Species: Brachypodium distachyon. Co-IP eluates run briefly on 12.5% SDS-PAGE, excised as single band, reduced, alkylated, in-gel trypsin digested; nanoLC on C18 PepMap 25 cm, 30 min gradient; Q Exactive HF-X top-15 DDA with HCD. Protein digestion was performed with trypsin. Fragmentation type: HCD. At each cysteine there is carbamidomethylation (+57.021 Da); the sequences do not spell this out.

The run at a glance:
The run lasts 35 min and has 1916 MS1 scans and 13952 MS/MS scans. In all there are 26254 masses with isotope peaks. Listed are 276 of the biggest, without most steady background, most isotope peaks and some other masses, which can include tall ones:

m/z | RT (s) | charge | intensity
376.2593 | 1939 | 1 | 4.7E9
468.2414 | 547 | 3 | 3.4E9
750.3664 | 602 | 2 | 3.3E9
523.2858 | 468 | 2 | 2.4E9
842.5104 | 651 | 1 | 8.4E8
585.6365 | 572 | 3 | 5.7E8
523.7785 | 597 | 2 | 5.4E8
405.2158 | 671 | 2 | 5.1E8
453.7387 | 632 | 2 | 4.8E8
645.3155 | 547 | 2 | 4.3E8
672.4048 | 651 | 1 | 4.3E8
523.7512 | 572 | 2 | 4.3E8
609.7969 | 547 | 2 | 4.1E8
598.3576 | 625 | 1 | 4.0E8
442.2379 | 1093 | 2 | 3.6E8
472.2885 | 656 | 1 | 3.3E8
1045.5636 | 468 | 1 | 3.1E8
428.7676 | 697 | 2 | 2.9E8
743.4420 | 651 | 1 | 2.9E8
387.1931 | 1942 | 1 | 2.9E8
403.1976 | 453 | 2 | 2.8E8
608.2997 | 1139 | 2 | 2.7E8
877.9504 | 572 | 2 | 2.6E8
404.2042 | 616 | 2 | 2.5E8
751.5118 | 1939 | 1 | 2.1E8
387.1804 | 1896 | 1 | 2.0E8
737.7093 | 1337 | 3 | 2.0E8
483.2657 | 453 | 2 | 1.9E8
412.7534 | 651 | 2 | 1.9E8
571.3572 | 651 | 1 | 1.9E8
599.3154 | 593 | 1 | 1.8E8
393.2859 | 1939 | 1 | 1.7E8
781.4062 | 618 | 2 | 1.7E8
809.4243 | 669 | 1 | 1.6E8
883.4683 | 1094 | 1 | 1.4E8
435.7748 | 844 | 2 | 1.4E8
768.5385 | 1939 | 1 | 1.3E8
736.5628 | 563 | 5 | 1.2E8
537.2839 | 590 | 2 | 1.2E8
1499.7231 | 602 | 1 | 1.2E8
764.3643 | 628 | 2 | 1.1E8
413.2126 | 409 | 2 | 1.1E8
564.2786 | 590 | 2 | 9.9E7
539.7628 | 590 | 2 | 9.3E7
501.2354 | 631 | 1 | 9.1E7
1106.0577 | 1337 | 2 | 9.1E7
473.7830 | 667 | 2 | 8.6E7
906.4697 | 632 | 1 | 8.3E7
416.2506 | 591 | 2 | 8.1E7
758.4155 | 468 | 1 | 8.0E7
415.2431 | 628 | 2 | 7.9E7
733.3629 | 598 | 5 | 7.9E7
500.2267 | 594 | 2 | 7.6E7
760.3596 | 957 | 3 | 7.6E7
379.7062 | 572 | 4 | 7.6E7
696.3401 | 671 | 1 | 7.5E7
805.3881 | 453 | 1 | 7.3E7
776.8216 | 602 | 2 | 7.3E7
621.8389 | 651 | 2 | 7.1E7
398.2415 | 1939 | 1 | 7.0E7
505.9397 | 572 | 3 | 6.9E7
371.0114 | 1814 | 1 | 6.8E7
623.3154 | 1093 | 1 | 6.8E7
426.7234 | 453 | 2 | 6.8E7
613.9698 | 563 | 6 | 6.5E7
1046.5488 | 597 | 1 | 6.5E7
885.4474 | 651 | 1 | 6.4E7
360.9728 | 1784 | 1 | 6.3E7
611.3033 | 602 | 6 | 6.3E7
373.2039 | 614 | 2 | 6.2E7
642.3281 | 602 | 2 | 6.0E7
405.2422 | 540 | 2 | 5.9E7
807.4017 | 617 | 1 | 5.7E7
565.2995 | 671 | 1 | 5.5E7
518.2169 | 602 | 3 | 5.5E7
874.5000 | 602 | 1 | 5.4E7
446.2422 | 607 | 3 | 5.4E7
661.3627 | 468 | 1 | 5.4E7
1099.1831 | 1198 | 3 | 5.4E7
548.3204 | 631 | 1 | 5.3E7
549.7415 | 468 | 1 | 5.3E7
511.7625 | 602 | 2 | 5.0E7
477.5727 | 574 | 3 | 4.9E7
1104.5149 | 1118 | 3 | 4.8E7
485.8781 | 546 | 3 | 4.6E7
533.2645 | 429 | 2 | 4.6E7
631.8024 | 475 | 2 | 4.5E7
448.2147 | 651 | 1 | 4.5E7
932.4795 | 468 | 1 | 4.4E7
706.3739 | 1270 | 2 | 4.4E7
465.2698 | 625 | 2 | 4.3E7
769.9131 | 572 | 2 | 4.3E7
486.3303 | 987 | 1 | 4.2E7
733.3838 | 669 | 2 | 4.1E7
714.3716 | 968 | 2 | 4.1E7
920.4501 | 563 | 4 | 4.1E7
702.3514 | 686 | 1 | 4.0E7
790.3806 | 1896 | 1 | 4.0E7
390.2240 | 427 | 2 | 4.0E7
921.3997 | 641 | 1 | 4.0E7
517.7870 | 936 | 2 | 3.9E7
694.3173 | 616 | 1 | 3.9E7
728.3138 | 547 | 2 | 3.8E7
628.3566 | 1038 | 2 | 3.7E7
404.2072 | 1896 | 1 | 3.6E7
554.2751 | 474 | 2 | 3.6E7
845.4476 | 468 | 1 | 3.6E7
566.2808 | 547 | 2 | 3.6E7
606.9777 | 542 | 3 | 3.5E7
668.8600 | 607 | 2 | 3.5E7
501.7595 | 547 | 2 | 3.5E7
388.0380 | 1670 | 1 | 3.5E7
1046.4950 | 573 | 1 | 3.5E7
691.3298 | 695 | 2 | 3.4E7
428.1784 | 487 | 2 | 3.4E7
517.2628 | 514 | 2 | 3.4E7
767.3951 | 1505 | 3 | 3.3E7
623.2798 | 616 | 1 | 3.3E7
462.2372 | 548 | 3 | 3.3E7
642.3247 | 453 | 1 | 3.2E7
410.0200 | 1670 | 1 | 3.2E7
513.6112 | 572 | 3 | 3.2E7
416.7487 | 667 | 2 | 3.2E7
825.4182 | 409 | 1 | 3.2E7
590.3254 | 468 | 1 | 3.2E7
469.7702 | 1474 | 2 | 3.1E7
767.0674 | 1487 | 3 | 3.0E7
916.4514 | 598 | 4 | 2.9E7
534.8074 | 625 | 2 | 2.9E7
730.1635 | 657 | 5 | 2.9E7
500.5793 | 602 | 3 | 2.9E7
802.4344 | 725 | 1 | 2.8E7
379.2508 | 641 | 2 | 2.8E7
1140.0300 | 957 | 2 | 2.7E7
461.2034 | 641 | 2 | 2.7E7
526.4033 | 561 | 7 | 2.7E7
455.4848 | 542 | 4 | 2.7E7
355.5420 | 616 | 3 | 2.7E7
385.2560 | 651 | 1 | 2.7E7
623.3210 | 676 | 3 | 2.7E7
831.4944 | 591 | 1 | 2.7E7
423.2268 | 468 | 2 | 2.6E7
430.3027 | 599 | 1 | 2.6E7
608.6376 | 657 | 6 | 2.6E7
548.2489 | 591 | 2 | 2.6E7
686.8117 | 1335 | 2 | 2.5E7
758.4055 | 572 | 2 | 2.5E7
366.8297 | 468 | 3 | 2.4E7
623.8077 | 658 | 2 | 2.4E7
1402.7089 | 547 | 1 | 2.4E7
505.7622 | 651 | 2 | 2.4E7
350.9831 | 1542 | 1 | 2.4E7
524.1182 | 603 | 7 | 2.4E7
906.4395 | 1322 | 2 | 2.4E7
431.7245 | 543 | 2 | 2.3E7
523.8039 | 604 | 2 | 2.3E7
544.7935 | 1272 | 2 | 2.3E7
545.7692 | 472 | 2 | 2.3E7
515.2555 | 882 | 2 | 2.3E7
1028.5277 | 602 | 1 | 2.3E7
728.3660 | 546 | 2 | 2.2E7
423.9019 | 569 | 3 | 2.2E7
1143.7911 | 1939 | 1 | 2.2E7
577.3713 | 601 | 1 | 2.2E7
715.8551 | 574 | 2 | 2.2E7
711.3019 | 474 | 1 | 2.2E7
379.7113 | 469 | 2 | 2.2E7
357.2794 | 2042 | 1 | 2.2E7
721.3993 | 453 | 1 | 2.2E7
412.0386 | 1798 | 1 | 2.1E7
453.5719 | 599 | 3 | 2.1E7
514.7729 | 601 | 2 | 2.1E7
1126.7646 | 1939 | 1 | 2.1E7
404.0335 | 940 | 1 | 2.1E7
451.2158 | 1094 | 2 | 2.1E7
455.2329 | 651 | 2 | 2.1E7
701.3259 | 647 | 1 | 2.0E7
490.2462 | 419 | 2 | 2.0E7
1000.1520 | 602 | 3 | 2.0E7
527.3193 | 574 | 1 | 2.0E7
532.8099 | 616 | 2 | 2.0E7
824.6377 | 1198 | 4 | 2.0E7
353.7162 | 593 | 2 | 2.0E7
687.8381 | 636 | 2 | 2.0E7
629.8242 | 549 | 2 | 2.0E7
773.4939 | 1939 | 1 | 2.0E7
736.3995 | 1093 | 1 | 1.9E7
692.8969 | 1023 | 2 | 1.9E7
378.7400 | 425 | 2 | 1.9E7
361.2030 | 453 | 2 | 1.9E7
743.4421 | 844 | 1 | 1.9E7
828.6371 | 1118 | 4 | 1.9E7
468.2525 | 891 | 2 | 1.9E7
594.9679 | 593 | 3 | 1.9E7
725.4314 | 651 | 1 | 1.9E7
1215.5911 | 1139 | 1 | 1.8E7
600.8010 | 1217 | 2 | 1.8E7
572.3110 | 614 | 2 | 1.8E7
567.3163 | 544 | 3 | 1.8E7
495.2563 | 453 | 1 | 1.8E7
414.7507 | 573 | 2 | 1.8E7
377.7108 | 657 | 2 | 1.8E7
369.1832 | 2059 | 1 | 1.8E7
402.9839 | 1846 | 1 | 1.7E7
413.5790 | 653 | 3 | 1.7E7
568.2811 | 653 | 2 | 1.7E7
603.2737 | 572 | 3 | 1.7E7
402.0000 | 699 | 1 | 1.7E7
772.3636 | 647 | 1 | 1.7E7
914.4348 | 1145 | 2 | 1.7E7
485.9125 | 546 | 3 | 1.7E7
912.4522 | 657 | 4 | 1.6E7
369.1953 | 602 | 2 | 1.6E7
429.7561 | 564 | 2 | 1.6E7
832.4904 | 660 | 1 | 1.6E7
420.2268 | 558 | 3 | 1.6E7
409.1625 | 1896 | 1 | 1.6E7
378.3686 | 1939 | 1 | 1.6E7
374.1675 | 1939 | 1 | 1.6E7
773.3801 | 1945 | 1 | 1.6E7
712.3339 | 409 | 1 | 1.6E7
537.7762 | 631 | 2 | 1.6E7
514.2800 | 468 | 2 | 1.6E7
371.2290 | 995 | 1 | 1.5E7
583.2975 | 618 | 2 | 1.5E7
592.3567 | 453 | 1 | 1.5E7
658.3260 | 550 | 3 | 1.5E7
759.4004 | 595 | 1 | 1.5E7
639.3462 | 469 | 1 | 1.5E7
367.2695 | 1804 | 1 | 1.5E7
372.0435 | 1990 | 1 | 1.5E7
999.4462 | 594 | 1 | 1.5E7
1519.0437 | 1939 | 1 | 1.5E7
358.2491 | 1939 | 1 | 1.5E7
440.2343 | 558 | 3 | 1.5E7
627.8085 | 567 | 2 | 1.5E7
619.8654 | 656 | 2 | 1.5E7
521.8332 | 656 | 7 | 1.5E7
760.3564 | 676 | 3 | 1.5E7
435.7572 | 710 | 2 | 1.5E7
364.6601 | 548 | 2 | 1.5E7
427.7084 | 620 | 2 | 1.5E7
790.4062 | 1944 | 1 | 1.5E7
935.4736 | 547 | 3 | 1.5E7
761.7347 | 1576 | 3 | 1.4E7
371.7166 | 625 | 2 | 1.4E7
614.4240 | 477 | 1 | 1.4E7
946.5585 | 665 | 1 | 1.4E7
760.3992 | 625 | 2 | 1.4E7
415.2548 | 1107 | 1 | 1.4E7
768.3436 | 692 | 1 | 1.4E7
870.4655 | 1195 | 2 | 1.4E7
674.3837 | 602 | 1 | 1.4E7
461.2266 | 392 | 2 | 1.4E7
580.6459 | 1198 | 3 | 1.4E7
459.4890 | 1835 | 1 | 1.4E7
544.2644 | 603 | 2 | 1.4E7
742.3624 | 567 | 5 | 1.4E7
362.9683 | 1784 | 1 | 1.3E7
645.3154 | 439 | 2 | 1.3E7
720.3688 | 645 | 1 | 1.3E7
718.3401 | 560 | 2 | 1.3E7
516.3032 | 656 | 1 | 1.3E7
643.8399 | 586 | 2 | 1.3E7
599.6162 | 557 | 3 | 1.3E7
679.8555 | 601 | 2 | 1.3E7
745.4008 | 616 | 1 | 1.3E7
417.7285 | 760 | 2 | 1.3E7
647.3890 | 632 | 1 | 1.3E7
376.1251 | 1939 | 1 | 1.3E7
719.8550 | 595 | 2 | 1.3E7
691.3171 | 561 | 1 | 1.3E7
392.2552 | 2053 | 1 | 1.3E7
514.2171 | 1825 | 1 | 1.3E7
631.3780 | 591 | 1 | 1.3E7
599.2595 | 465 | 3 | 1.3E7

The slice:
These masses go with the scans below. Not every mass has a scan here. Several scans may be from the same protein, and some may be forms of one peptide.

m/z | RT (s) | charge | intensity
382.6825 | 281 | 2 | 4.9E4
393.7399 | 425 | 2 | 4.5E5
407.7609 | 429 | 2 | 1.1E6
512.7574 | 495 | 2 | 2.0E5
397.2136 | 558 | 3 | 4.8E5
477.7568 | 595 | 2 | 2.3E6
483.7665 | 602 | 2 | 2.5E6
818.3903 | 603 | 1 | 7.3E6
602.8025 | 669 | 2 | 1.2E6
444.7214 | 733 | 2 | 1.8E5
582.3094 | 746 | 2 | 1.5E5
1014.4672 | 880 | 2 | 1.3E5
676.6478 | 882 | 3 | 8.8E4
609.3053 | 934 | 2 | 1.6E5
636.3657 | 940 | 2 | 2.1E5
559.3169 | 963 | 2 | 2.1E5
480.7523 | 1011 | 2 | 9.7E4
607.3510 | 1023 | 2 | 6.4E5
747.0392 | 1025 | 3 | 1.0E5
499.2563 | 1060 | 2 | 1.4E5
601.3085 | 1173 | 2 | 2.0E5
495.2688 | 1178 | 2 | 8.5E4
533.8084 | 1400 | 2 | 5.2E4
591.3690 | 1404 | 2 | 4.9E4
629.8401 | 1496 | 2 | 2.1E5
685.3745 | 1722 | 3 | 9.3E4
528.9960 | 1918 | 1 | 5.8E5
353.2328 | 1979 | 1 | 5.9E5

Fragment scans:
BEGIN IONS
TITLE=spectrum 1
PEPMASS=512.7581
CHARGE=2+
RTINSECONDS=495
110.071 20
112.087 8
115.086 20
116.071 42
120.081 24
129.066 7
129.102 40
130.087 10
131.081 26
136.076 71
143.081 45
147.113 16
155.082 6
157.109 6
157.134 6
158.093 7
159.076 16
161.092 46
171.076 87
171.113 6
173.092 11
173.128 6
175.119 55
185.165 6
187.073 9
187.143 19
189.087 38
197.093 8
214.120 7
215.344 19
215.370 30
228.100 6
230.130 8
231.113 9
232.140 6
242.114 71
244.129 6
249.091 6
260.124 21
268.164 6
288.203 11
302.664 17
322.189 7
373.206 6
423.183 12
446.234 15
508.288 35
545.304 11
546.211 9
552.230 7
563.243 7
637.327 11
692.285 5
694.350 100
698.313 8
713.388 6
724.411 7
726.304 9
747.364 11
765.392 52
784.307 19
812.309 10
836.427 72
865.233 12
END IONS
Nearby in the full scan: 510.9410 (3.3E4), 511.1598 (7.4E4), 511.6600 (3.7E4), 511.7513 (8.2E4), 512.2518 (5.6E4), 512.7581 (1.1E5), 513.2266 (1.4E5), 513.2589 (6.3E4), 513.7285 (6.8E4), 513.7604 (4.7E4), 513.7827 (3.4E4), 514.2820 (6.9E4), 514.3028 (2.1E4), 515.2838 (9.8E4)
Putative IDs: {"STAAGESVFR": "99%"}
Fragment ions:
- immonium R-NH3, 112.087
- int. AA-CO, 115.086
- immonium F, 120.081
- int. AG, 129.066
- int. AA, 143.081
- int. TA-H2O, 155.082
- y1-H2O, 157.109
- y1-NH3, 158.093
- int. GE-CO, 159.076
- a2, 161.092
- b2-H2O, 171.076
- int. TA, 173.092
- y1, 175.119
- int. GE, 187.073
- b2, 189.087
- b3-H2O, 242.114
- int. TAA, 244.129
- b3, 260.124
- y2, 322.189
- y4, 508.288
- y5, 637.327
- y6, 694.350
- y7, 765.392
- y8, 836.427

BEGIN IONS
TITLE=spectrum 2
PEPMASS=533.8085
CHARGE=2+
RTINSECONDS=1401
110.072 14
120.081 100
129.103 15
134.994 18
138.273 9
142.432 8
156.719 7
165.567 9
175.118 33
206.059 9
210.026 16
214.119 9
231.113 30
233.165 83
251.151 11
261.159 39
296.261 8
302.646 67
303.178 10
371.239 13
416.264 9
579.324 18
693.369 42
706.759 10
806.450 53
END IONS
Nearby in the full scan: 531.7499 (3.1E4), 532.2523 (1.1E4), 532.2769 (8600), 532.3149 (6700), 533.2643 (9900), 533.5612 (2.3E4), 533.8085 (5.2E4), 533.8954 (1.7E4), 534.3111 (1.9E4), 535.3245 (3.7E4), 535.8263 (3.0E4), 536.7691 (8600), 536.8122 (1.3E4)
Putative IDs: {"LFLNYIQR": "99%"}
Fragment ions:
- immonium F, 120.081
- y1, 175.118
- a2, 233.165
- b2, 261.159
- y2, 303.178
- y3, 416.264
- y4, 579.324
- y5, 693.369
- y6, 806.450

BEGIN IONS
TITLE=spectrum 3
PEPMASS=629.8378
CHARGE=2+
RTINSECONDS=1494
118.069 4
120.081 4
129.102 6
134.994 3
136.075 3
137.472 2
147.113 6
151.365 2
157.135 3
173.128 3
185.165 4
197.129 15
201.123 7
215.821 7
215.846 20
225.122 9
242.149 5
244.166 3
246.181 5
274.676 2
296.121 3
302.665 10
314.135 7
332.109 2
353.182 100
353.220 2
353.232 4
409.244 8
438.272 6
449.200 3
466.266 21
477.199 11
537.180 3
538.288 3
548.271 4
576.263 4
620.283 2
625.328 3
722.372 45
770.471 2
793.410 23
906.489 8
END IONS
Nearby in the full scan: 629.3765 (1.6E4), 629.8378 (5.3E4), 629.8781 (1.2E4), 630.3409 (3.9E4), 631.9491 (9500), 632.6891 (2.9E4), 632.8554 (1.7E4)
Putative IDs: {"(-17.03)-QIQLAPSEYVK": "99%"}
Fragment ions:
- y1-H2O, 129.102
- immonium Y, 136.075
- y1, 147.113
- a2, 197.129
- b2, 225.122
- int. IQ, 242.149
- y2, 246.181
- int. PSE, 314.135
- b3, 353.182
- y3, 409.244
- a4, 438.272
- b4, 466.266
- int. PSEY, 477.199
- y4, 538.288
- int. PSEYV, 576.263
- y6, 722.372
- y7, 793.410
- y8, 906.489

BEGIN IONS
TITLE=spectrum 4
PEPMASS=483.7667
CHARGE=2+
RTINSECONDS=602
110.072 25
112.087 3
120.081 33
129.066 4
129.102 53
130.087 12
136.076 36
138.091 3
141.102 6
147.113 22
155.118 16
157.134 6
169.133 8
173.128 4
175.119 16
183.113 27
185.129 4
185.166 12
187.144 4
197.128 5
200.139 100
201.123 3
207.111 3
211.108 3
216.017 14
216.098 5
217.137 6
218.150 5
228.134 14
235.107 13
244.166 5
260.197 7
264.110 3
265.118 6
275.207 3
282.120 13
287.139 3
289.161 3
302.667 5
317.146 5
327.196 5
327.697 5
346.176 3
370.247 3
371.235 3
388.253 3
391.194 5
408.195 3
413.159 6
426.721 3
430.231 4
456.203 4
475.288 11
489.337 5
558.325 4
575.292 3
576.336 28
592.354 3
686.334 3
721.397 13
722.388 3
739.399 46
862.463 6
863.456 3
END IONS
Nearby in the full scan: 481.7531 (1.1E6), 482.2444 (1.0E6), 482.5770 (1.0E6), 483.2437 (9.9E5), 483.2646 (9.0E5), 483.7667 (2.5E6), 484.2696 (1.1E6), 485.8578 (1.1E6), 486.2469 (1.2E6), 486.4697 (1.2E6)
Putative IDs: {"NLYTSQLK": "99%"}
Fragment ions:
- y1-H2O, 129.102
- y1-NH3, 130.087
- immonium Y, 136.076
- y1, 147.113
- a2, 200.139
- b2-NH3, 211.108
- int. SQ, 216.098
- b2, 228.134
- y2, 260.197
- int. YT, 265.118
- int. TSQ, 317.146
- y3-H2O, 370.247
- y3, 388.253
- b3, 391.194
- int. TSQL, 430.231
- y4, 475.288
- y5-H2O, 558.325
- y5, 576.336
- y6, 739.399

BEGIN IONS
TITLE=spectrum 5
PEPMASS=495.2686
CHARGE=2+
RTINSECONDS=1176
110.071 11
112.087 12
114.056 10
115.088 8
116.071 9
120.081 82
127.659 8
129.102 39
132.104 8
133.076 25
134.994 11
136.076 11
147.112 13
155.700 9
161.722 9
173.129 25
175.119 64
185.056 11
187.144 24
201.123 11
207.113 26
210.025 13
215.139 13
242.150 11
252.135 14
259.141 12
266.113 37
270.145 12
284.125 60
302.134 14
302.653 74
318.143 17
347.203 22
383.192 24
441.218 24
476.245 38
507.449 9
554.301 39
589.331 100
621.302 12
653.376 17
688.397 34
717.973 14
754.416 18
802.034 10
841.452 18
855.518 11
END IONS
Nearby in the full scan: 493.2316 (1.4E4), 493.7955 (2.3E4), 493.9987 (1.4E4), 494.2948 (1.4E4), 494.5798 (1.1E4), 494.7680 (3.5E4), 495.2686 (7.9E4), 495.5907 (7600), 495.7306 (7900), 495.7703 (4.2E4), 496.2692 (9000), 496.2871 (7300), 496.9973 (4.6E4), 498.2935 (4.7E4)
Putative IDs: {"(+42.01)-ASTVLEATR": "95%", "FSTVIHER picked at isotope +1": "5%"}
Fragment ions, assuming the first:
- immonium R-NH3, 112.087
- b1, 114.056
- y1, 175.119
- y2-NH3, 259.141
- b3-H2O, 284.125
- b3, 302.134
- y3, 347.203
- b4-H2O, 383.192
- y4, 476.245
- y5, 589.331
- y6, 688.397

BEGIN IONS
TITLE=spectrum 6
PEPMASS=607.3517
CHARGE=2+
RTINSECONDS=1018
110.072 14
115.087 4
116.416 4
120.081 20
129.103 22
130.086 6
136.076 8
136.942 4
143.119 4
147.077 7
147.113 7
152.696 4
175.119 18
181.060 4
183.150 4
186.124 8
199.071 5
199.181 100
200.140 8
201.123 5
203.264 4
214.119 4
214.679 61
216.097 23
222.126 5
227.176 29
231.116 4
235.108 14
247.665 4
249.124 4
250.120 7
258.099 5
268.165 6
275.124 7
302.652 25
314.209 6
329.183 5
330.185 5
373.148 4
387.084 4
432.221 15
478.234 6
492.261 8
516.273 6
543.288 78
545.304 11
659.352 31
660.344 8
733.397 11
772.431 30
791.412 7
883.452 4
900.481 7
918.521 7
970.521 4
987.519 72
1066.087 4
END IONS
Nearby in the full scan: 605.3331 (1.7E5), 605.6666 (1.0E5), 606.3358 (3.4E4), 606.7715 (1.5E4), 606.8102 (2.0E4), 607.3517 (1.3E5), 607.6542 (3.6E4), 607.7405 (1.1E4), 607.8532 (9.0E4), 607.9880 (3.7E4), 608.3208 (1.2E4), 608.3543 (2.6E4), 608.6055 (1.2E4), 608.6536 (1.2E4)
Putative IDs: {"LISQLNIREQ": "99%"}
Fragment ions:
- y1, 147.077
- a2, 199.181
- b2, 227.176
- b3, 314.209
- int. ISQ, 329.183
- y3, 432.221
- y4, 545.304
- y5, 659.352
- y6, 772.431
- y7, 900.481
- y8, 987.519

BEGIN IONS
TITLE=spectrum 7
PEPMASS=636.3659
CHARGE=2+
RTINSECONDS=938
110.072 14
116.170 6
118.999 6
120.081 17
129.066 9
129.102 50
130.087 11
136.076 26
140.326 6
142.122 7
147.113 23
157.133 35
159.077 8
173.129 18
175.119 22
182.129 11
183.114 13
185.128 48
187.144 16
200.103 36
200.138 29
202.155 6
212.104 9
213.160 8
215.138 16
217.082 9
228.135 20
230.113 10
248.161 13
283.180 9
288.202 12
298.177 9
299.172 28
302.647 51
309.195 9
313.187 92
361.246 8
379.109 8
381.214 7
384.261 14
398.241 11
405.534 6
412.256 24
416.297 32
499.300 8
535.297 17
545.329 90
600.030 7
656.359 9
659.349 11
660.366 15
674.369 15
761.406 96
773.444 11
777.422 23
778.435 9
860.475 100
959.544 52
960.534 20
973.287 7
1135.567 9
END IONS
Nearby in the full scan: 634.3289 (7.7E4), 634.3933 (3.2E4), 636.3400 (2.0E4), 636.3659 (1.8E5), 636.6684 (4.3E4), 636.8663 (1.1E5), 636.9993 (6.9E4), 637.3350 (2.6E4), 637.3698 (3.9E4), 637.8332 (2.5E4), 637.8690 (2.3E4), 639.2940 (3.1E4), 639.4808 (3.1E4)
Putative IDs: {"LAQVVSEPSLTK": "99%"}
Fragment ions:
- y1-H2O, 129.102
- y1-NH3, 130.087
- y1, 147.113
- a2, 157.133
- b2, 185.128
- int. LT-CO, 187.144
- int. AQ, 200.103
- int. QV-CO, 200.138
- int. LT, 215.138
- int. SE, 217.082
- int. QV, 228.135
- y2, 248.161
- int. PSL, 298.177
- int. AQV, 299.172
- b3, 313.187
- y3, 361.246
- a4, 384.261
- int. AQVV, 398.241
- b4, 412.256
- y10-H2O++, 535.297
- y5, 545.329
- y6-H2O, 656.359
- y6, 674.369
- y7, 761.406
- y8, 860.475
- y9, 959.544

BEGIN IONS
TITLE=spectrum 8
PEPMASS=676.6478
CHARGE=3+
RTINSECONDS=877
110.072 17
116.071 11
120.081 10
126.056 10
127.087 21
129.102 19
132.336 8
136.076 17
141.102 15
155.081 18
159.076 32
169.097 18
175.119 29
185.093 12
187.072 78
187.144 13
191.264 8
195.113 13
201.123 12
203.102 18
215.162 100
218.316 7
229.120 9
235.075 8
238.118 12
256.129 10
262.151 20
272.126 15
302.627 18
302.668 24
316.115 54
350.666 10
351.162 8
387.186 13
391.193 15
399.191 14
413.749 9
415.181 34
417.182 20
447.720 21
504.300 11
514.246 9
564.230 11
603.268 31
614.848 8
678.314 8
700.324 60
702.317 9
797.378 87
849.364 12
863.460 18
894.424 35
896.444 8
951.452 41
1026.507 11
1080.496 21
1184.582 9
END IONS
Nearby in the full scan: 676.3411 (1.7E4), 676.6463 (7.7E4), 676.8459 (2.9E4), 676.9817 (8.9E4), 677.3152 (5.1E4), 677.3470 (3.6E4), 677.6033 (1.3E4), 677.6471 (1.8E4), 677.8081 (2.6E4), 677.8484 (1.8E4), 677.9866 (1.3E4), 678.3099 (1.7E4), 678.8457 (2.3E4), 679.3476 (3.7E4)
Putative IDs: {"GEEVVSM(+15.99)TVEGPPPPDESR": "99%"}
Fragment ions:
- int. GP-CO, 127.087
- int. GP, 155.081
- a2, 159.076
- y1, 175.119
- b2, 187.072
- int. PP, 195.113
- int. TV, 201.123
- int. EV, 229.120
- int. SM(+15.99), 235.075
- y2, 262.151
- b3, 316.115
- y6++, 350.666
- a4, 387.186
- y3, 391.193
- y7++, 399.191
- b4, 415.181
- y8++, 447.720
- b5, 514.246
- y5, 603.268
- y6, 700.324
- y7, 797.378
- b8, 849.364
- y8, 894.424
- y9, 951.452
- y10, 1080.496

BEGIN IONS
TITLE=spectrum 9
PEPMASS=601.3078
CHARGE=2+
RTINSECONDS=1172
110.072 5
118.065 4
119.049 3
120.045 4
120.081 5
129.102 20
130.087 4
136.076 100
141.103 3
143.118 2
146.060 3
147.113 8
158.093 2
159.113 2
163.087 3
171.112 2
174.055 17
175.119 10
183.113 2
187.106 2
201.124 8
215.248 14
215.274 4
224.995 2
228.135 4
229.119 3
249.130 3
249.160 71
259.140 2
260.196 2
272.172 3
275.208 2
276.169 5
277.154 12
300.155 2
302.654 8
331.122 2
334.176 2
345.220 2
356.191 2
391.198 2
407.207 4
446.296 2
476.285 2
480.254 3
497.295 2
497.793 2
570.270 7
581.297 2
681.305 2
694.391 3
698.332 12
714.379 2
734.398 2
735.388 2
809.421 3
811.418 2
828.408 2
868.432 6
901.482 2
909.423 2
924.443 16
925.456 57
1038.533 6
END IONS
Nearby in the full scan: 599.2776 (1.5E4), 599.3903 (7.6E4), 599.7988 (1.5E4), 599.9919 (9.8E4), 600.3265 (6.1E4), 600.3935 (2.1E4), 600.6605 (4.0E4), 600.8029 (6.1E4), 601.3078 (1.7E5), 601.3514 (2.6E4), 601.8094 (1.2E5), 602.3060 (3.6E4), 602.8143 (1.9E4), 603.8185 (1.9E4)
Putative IDs: {"YLGGIQYMTR": "99%"}
Fragment ions:
- immonium Y, 136.076
- int. LG-CO, 143.118
- y1-NH3, 158.093
- int. LG, 171.112
- y1, 175.119
- int. LGG, 228.135
- a2, 249.160
- b2-H2O, 259.140
- y2, 276.169
- b2, 277.154
- b3, 334.176
- int. GGIQ, 356.191
- b4, 391.198
- y3, 407.207
- y4, 570.270
- y5-NH3, 681.305
- y5, 698.332
- y6, 811.418
- y7, 868.432
- b8-NH3, 909.423
- y8, 925.456
- y9, 1038.533

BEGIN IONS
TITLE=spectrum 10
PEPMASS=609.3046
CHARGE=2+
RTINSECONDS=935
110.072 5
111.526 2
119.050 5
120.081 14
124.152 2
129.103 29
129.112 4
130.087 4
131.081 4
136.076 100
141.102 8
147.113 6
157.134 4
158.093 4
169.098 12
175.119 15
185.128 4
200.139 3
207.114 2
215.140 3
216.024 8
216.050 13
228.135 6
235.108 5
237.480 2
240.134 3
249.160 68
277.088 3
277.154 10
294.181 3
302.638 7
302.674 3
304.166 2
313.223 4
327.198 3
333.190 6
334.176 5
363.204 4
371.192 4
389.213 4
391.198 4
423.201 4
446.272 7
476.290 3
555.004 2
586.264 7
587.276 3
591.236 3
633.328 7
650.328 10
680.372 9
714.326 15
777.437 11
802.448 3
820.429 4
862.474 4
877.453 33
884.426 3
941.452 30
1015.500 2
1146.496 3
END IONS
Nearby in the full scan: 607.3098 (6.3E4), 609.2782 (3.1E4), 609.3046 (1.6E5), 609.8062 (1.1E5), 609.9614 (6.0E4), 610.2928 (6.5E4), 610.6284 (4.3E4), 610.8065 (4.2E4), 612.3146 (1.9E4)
Against scan 9, this peptide measures about 15.99 Da heavier. Shared peaks include scan 9's b2, b3, b4 and y1. Moved by the same mass: scan 9's y3 to 423.201, y4 to 586.264, y5 to 714.326, y7 to 884.426, y8 to 941.452.
Putative IDs: {"YLGGIQYM(+15.99)TR": "99%"}
Fragment ions:
- immonium R, 129.112
- immonium Y, 136.076
- y1-NH3, 158.093
- y1, 175.119
- int. LGG, 228.135
- a2, 249.160
- b2, 277.154
- b3, 334.176
- a4, 363.204
- b4, 391.198
- y3, 423.201
- y4, 586.264
- y5-CH4SO, 650.328
- y5, 714.326
- y7-CH4SO, 820.429
- y8-CH4SO, 877.453
- y7, 884.426
- y8, 941.452

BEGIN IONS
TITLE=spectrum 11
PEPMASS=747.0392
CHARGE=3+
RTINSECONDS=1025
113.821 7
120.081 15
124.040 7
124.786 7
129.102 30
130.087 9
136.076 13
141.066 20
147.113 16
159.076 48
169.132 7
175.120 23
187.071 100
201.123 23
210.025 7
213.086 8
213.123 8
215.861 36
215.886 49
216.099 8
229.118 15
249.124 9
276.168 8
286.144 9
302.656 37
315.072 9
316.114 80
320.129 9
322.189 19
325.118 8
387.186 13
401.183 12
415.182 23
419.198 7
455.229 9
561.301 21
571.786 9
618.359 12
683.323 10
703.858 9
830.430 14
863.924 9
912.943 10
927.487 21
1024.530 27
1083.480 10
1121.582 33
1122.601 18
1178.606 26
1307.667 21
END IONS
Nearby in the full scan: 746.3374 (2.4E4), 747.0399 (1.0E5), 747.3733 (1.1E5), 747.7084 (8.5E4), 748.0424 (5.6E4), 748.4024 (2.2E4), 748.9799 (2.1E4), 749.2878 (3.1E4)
Compared with scan 8, the neutral mass is about 211.17 Da heavier. Shared peaks include scan 8's b2, b3 and b4.
Putative IDs: {"GEEVVSMTVEGPPPPDESRVK": "99%"}
Fragment ions:
- y1-H2O, 129.102
- y1-NH3, 130.087
- y1, 147.113
- a2, 159.076
- b2, 187.071
- int. TV, 201.123
- int. PD, 213.086
- int. EV, 229.118
- b3, 316.114
- int. SMT, 320.129
- a4, 387.186
- b4, 415.182
- int. VSMT, 419.198
- y10++, 561.301
- y5, 618.359
- y13++, 703.858
- y7, 830.430
- y8, 927.487
- y9, 1024.530
- y10, 1121.582
- y11, 1178.606
- y12, 1307.667

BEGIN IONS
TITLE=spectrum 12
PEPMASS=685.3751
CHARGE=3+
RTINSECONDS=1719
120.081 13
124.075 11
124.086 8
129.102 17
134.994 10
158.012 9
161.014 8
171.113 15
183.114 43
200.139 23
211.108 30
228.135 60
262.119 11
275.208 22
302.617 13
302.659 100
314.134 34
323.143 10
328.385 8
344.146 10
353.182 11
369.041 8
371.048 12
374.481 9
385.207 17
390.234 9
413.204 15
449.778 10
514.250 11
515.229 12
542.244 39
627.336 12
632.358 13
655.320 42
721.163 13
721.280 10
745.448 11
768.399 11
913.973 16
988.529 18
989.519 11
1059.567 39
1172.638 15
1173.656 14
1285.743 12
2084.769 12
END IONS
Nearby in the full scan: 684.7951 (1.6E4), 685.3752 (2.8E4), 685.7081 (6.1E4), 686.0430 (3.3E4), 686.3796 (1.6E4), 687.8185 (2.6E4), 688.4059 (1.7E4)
Putative IDs: {"INPTDVEIIANELELDKK": "99%"}
Fragment ions:
- y1-H2O, 129.102
- a2, 200.139
- b2-NH3, 211.108
- b2, 228.135
- y2, 275.208
- int. PTD, 314.134
- int. DVE, 344.146
- y3, 390.234
- int. PTDV, 413.204
- int. PTDVE, 542.244
- y5, 632.358
- y6, 745.448
- y16++, 913.973
- y8, 988.529
- y9, 1059.567
- y10, 1172.638
- y11, 1285.743

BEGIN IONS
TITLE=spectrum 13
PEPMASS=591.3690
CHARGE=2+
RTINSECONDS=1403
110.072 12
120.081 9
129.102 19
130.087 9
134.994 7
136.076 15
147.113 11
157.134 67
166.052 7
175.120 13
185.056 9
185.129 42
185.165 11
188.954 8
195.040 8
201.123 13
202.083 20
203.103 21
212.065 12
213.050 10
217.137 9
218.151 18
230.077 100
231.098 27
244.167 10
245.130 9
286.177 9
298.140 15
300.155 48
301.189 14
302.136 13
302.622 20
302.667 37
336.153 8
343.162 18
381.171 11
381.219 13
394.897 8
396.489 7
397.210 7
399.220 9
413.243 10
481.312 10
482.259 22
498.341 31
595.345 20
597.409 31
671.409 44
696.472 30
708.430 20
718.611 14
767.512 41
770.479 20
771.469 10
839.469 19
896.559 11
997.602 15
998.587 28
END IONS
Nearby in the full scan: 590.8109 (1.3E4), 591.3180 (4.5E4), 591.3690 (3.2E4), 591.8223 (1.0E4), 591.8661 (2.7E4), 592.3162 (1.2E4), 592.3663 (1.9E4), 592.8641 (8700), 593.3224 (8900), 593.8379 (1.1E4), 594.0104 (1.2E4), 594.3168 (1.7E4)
Putative IDs: {"AITEAVVPIIR": "99%"}
Fragment ions:
- a2, 157.134
- y1, 175.120
- b2, 185.129
- b3, 286.177
- int. EAV, 300.155
- int. TEA, 302.136
- b4-H2O, 397.210
- y4-NH3, 481.312
- y4, 498.341
- y5, 597.409
- y6, 696.472
- y7, 767.512
- y8, 896.559
- y9, 997.602

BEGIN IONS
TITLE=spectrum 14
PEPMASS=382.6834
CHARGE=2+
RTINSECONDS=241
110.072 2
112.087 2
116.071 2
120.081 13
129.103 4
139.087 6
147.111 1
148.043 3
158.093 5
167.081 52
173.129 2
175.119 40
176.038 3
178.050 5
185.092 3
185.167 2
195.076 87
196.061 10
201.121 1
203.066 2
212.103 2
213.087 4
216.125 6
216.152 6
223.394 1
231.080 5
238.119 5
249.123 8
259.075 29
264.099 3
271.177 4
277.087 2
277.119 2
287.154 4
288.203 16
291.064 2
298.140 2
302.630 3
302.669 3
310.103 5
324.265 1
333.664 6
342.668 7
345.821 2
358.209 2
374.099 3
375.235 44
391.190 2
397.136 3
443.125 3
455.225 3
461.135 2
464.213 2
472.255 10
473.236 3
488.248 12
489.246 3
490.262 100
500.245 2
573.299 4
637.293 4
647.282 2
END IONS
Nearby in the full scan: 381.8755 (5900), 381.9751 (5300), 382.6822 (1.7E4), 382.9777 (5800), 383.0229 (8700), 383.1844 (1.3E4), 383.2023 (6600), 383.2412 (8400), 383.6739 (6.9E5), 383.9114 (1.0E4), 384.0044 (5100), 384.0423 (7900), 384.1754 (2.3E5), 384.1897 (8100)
Putative IDs: unknown

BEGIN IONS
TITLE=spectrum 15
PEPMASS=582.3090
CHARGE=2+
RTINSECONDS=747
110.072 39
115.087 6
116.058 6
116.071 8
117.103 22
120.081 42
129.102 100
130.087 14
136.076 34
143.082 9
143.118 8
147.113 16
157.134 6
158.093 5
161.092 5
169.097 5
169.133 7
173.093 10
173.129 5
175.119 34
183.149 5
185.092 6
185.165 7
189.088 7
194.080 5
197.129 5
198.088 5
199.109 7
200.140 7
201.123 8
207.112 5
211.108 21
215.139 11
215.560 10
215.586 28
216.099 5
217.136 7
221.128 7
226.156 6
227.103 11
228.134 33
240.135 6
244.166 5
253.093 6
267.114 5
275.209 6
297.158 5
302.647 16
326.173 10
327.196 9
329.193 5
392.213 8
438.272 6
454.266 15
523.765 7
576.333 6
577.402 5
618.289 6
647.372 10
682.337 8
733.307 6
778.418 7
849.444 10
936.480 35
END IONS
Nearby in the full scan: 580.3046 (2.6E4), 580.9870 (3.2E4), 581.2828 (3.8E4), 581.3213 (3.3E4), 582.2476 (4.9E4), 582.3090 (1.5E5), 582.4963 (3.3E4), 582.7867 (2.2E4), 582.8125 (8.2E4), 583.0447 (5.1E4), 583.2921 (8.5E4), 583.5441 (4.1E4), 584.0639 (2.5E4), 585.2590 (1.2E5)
Putative IDs: {"VQSAMAALASSK": "99%"}
Fragment ions:
- y1-H2O, 129.102
- y1-NH3, 130.087
- y1, 147.113
- a2, 200.140
- b2-NH3, 211.108
- b2, 228.134
- b3-H2O, 297.158
- y4, 392.213
- y11-H2O++, 523.765
- y6, 576.333
- y7, 647.372
- y8, 778.418
- y9, 849.444
- y10, 936.480

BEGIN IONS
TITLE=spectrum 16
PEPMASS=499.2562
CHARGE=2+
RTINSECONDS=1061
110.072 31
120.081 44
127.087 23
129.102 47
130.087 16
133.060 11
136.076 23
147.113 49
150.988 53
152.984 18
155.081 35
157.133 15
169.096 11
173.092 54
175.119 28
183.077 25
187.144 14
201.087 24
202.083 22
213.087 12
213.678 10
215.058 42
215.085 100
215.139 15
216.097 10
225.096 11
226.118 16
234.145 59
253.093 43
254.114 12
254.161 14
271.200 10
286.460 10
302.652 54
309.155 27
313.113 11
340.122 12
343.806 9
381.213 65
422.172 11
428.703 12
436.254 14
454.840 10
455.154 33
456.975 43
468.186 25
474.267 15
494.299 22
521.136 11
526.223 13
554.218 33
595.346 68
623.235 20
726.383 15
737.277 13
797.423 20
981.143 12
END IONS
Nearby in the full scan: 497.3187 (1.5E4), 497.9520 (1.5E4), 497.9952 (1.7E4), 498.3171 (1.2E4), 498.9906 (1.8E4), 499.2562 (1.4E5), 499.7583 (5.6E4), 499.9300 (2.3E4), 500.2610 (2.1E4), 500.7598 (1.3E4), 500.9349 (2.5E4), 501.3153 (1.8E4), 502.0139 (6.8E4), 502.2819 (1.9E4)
Putative IDs: {"EAAMTIFSK": "99%"}
Fragment ions:
- immonium F, 120.081
- y1-H2O, 129.102
- y1-NH3, 130.087
- y1, 147.113
- a2, 173.092
- b2-H2O, 183.077
- b2, 201.087
- y2, 234.145
- b3-H2O, 254.114
- y3, 381.213
- y4, 494.299
- y5, 595.346
- y6, 726.383
- y7, 797.423

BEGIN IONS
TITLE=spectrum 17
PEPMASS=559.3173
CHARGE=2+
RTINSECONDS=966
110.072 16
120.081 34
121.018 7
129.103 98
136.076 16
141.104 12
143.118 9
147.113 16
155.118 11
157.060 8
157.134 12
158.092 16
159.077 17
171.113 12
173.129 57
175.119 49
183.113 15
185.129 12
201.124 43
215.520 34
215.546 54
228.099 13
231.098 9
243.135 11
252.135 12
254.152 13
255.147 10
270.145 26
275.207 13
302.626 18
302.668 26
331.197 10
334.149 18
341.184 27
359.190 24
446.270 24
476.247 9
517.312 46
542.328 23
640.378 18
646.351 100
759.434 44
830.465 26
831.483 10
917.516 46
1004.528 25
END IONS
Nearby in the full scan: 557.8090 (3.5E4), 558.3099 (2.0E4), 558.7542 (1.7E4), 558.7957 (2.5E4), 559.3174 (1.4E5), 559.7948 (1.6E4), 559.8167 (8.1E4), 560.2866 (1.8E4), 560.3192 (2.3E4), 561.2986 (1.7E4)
Putative IDs: {"LSSAIEASIAR": "99%"}
Fragment ions:
- int. AI-CO, 157.134
- y1-NH3, 158.092
- int. SA, 159.077
- a2, 173.129
- y1, 175.119
- b2-H2O, 183.113
- int. AI, 185.129
- b2, 201.124
- int. IE, 243.135
- b3-H2O, 270.145
- a4, 331.197
- b4-H2O, 341.184
- b4, 359.190
- y4, 446.270
- y5, 517.312
- y6, 646.351
- y7, 759.434
- y8, 830.465
- y9, 917.516
- y10, 1004.528

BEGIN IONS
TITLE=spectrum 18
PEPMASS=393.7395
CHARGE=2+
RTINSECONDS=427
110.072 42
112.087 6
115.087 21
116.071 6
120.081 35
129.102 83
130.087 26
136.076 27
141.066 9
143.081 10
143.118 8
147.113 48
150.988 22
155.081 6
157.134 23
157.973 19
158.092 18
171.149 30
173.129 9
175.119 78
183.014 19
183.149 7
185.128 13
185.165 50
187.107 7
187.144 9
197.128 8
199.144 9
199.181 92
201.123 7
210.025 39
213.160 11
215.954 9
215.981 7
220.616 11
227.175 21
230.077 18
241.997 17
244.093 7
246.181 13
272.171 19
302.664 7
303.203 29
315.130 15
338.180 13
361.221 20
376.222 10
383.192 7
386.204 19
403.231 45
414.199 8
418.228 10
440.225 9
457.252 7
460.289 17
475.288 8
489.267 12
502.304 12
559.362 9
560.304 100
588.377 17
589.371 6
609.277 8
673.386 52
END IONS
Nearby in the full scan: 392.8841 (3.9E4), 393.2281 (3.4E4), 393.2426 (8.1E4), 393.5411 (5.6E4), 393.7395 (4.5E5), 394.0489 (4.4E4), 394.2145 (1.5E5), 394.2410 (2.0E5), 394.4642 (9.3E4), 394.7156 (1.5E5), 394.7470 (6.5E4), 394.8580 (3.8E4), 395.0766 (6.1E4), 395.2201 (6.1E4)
Putative IDs: {"ILAADGVK": "99%"}
Fragment ions:
- y1-H2O, 129.102
- y1-NH3, 130.087
- y1, 147.113
- a2, 199.181
- b2, 227.175
- int. ADG, 244.093
- y2, 246.181
- y3, 303.203
- int. AADG, 315.130
- y4, 418.228
- y5, 489.267
- y6, 560.304
- y7, 673.386

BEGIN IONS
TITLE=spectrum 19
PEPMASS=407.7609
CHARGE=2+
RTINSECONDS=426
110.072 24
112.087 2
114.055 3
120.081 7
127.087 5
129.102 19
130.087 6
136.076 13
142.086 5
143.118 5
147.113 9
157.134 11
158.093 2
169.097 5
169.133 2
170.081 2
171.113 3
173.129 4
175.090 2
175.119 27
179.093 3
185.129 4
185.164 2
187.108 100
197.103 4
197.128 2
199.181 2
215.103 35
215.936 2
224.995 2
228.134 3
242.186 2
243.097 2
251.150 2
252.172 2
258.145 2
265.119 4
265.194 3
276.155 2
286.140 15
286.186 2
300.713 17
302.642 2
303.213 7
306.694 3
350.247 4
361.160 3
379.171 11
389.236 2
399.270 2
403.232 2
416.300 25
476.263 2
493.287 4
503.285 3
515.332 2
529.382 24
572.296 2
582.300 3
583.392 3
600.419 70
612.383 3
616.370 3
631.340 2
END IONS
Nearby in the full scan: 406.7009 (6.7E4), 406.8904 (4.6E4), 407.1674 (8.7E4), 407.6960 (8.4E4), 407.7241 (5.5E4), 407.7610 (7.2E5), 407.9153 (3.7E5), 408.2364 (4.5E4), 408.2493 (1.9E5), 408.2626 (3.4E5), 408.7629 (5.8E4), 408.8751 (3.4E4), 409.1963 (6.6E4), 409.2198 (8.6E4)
Putative IDs: {"DVAILKR": "95%"}
Fragment ions:
- immonium R-NH3, 112.087
- int. VA-CO, 143.118
- int. AI-CO, 157.134
- y1-NH3, 158.093
- int. VA, 171.113
- y1, 175.119
- int. AI, 185.129
- a2, 187.108
- b2, 215.103
- int. LK, 242.186
- a3, 258.145
- y4++, 265.194
- b3, 286.140
- y2-NH3, 286.186
- y5++, 300.713
- y2, 303.213
- y6++, 350.247
- y3-NH3, 399.270
- y3, 416.300
- y4, 529.382
- y5-NH3, 583.392
- y5, 600.419

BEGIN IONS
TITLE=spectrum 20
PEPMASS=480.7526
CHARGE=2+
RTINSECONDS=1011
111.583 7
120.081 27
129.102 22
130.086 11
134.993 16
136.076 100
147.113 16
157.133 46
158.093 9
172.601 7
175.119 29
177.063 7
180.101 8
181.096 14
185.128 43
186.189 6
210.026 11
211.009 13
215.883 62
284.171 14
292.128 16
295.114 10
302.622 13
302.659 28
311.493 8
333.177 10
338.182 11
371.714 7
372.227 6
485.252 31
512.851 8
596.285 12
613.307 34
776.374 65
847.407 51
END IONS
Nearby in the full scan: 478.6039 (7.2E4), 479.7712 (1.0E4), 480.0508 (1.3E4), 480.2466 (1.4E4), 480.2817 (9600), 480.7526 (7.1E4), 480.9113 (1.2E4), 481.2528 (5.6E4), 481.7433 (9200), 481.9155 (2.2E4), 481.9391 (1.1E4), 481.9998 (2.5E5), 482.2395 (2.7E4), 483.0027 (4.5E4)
Putative IDs: {"IAYQFYR": "99%"}
Fragment ions:
- immonium F, 120.081
- immonium Y, 136.076
- a2, 157.133
- y1-NH3, 158.093
- y1, 175.119
- b2, 185.128
- int. YQ, 292.128
- y2, 338.182
- y3, 485.252
- y4-NH3, 596.285
- y4, 613.307
- y5, 776.374
- y6, 847.407

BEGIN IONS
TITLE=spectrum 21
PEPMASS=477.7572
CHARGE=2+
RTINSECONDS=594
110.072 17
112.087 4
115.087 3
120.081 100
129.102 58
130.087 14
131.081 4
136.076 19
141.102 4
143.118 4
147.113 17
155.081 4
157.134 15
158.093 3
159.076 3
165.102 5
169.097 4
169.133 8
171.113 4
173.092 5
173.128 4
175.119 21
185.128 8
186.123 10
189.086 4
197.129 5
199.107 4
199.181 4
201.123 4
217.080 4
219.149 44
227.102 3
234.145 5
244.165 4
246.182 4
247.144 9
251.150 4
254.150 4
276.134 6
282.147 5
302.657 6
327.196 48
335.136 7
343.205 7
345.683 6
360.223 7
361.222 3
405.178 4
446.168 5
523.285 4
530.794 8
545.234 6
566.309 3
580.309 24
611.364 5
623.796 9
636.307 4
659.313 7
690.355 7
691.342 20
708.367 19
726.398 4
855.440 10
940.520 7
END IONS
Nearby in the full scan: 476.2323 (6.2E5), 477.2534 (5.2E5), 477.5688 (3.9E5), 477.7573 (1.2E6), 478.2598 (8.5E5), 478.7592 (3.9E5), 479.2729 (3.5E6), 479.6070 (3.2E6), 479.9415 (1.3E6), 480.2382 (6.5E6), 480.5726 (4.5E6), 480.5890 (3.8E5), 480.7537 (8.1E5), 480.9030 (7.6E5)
Putative IDs: {"VFQGYNVK": "99%"}
Fragment ions:
- immonium F, 120.081
- y1-H2O, 129.102
- y1-NH3, 130.087
- immonium Y, 136.076
- y1, 147.113
- a2, 219.149
- y2, 246.182
- b2, 247.144
- int. FQ, 276.134
- y5-NH3++, 282.147
- int. GYN, 335.136
- y3, 360.223
- y4, 523.285
- y5, 580.309
- y6-NH3, 691.342
- y6, 708.367
- y7, 855.440

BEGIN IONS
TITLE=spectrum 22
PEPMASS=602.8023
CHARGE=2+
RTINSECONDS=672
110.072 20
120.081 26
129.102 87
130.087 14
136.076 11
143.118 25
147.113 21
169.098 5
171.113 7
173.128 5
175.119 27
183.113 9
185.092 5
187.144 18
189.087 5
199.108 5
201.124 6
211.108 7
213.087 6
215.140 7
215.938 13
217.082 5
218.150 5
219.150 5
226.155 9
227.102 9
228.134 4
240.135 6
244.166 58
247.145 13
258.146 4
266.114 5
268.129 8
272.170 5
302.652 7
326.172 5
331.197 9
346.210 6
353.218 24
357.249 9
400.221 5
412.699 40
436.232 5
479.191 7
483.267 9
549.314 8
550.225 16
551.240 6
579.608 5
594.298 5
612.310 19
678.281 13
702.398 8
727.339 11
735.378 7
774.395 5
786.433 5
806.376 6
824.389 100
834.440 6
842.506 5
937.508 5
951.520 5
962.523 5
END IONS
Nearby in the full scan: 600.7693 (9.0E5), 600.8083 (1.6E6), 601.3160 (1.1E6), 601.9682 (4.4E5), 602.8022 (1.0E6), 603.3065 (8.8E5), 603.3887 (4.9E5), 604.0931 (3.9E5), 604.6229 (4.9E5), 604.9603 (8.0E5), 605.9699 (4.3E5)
Putative IDs: {"(-17.03)-QVGLPDEHAQK": "99%"}
Fragment ions:
- immonium H, 110.072
- y1-H2O, 129.102
- y1-NH3, 130.087
- y1, 147.113
- a2, 183.113
- b2, 211.108
- a3, 240.135
- y2-NH3, 258.146
- b3, 268.129
- int. LPD, 326.172
- y3, 346.210
- y7++, 412.699
- int. PDEH, 479.191
- y4, 483.267
- int. PDEHA, 550.225
- y5, 612.310
- int. PDEHAQ, 678.281
- y6, 727.339
- y7-H2O, 806.376
- y7, 824.389

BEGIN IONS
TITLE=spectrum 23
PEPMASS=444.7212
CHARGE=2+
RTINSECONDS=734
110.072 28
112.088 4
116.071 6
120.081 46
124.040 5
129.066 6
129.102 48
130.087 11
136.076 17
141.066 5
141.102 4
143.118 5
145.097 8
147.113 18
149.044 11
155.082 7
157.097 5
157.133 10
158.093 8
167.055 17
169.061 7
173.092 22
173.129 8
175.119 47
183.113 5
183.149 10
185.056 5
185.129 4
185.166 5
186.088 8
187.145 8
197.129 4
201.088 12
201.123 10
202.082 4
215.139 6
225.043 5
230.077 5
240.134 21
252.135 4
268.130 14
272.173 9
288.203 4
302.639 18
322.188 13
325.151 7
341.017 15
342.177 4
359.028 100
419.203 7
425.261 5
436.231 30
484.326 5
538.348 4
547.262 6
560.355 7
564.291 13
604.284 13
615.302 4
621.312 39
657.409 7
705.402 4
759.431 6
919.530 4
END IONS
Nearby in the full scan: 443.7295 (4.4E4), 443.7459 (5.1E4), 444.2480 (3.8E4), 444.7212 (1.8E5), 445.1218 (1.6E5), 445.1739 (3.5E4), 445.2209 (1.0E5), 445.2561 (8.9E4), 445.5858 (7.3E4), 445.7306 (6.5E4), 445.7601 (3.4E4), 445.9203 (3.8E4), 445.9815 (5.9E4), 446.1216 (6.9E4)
Putative IDs: {"(-17.03)-QGVGQNFR": "99%"}
Fragment ions:
- immonium R-NH3, 112.088
- immonium F, 120.081
- a2, 141.066
- y1-NH3, 158.093
- b2, 169.061
- y1, 175.119
- a3, 240.134
- b3, 268.130
- y2, 322.188
- b4, 325.151
- int. GVGQ, 342.177
- y3-NH3, 419.203
- y3, 436.231
- y4-NH3, 547.262
- y4, 564.291
- y5-NH3, 604.284
- y5, 621.312

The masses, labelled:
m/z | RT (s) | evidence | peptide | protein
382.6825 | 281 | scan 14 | no label | -
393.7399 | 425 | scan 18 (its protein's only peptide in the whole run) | ILAADGVK | Mitochondrial carnitine/acylcarnitine carrier-like protein (A0A0Q3FE86) (rests on one peptide)
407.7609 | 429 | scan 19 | DVAILKR | rps2
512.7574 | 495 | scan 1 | STAAGESVFR | Lipoxygenase (A0A0Q3GTH3)
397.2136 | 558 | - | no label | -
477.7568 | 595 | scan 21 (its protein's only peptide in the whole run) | VFQGYNVK | Protein MEMO1 (I1I2P0) (rests on one peptide)
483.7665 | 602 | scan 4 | NLYTSQLK | Chloroplast inner envelope protein (A0A2K2D016)
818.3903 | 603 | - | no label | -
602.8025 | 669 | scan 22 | (-17.03)-QVGLPDEHAQK | Chloroplast inner envelope protein (A0A2K2D016)
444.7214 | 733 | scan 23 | (-17.03)-QGVGQNFR | Photosystem I reaction center subunit II, chloroplastic (I1GLW6)
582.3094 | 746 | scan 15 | VQSAMAALASSK | Nascent polypeptide-associated complex subunit alpha-like UBA domain-containing protein (I1GL99)
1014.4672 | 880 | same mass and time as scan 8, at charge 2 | GEEVVSM(+15.99)TVEGPPPPDESR | Small nuclear ribonucleoprotein-associated protein (A0A0Q3S6F6)
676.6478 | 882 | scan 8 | GEEVVSM(+15.99)TVEGPPPPDESR | Small nuclear ribonucleoprotein-associated protein (A0A0Q3S6F6)
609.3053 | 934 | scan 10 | YLGGIQYM(+15.99)TR | rps2
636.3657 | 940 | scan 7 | LAQVVSEPSLTK | NADPH-protochlorophyllide oxidoreductase (I1IEN1)
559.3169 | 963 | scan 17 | LSSAIEASIAR | Chloroplast inner envelope protein (A0A2K2D016)
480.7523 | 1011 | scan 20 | IAYQFYR | Photosystem I reaction center subunit II, chloroplastic (I1GLW6)
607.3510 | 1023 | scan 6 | LISQLNIREQ | rps15-A
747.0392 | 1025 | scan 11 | GEEVVSMTVEGPPPPDESRVK | Small nuclear ribonucleoprotein-associated protein (A0A0Q3S6F6)
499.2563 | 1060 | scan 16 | EAAMTIFSK | Chloroplast inner envelope protein (A0A2K2D016)
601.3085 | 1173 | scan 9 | YLGGIQYMTR | rps2
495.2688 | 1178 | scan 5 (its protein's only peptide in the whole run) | (+42.01)-ASTVLEATR | Matrin-type domain-containing protein (I1IEX6) (rests on one peptide)
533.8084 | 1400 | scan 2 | LFLNYIQR | Chloroplast inner envelope protein (A0A2K2D016)
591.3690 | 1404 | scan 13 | AITEAVVPIIR | Lipoxygenase (A0A0Q3GTH3)
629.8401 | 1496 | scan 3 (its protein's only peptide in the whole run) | (-17.03)-QIQLAPSEYVK | Dirigent protein (I1ITH7) (rests on one peptide)
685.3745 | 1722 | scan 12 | INPTDVEIIANELELDKK | Nascent polypeptide-associated complex subunit alpha-like UBA domain-containing protein (I1GL99)
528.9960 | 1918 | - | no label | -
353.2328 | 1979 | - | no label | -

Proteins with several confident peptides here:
- Scans 1 and 13: 2 peptides of Lipoxygenase (LOC100821461, A0A0Q3GTH3). These scans cover residues 160-169 and 354-364 of its 946 residues.
- Scans 2, 4, 16, 17 and 22: 5 peptides of Chloroplast inner envelope protein (LOC104583675, A0A2K2D016). These scans cover residues 281-288, 576-584, 589-596, 788-798 and 808-818 of its 998 residues.
- Scans 8 and 11: 2 peptides of Small nuclear ribonucleoprotein-associated protein (LOC106865937, A0A0Q3S6F6). These scans cover residues 76-96 of its 263 residues.
- Scans 9, 10 and 19: 2 peptides of Small ribosomal subunit protein uS2c (rps2, B3TN44). These scans cover residues 137-143 and 151-160 of its 236 residues.
- Scans 12 and 15: 2 peptides of Nascent polypeptide-associated complex subunit alpha-like UBA domain-containing protein (LOC100842831, I1GL99). These scans cover residues 61-72 and 91-108 of its 130 residues.
- Scans 20 and 23: 2 peptides of Photosystem I reaction center subunit II, chloroplastic (LOC100826210, I1GLW6). These scans cover residues 144-150 and 176-183 of its 204 residues.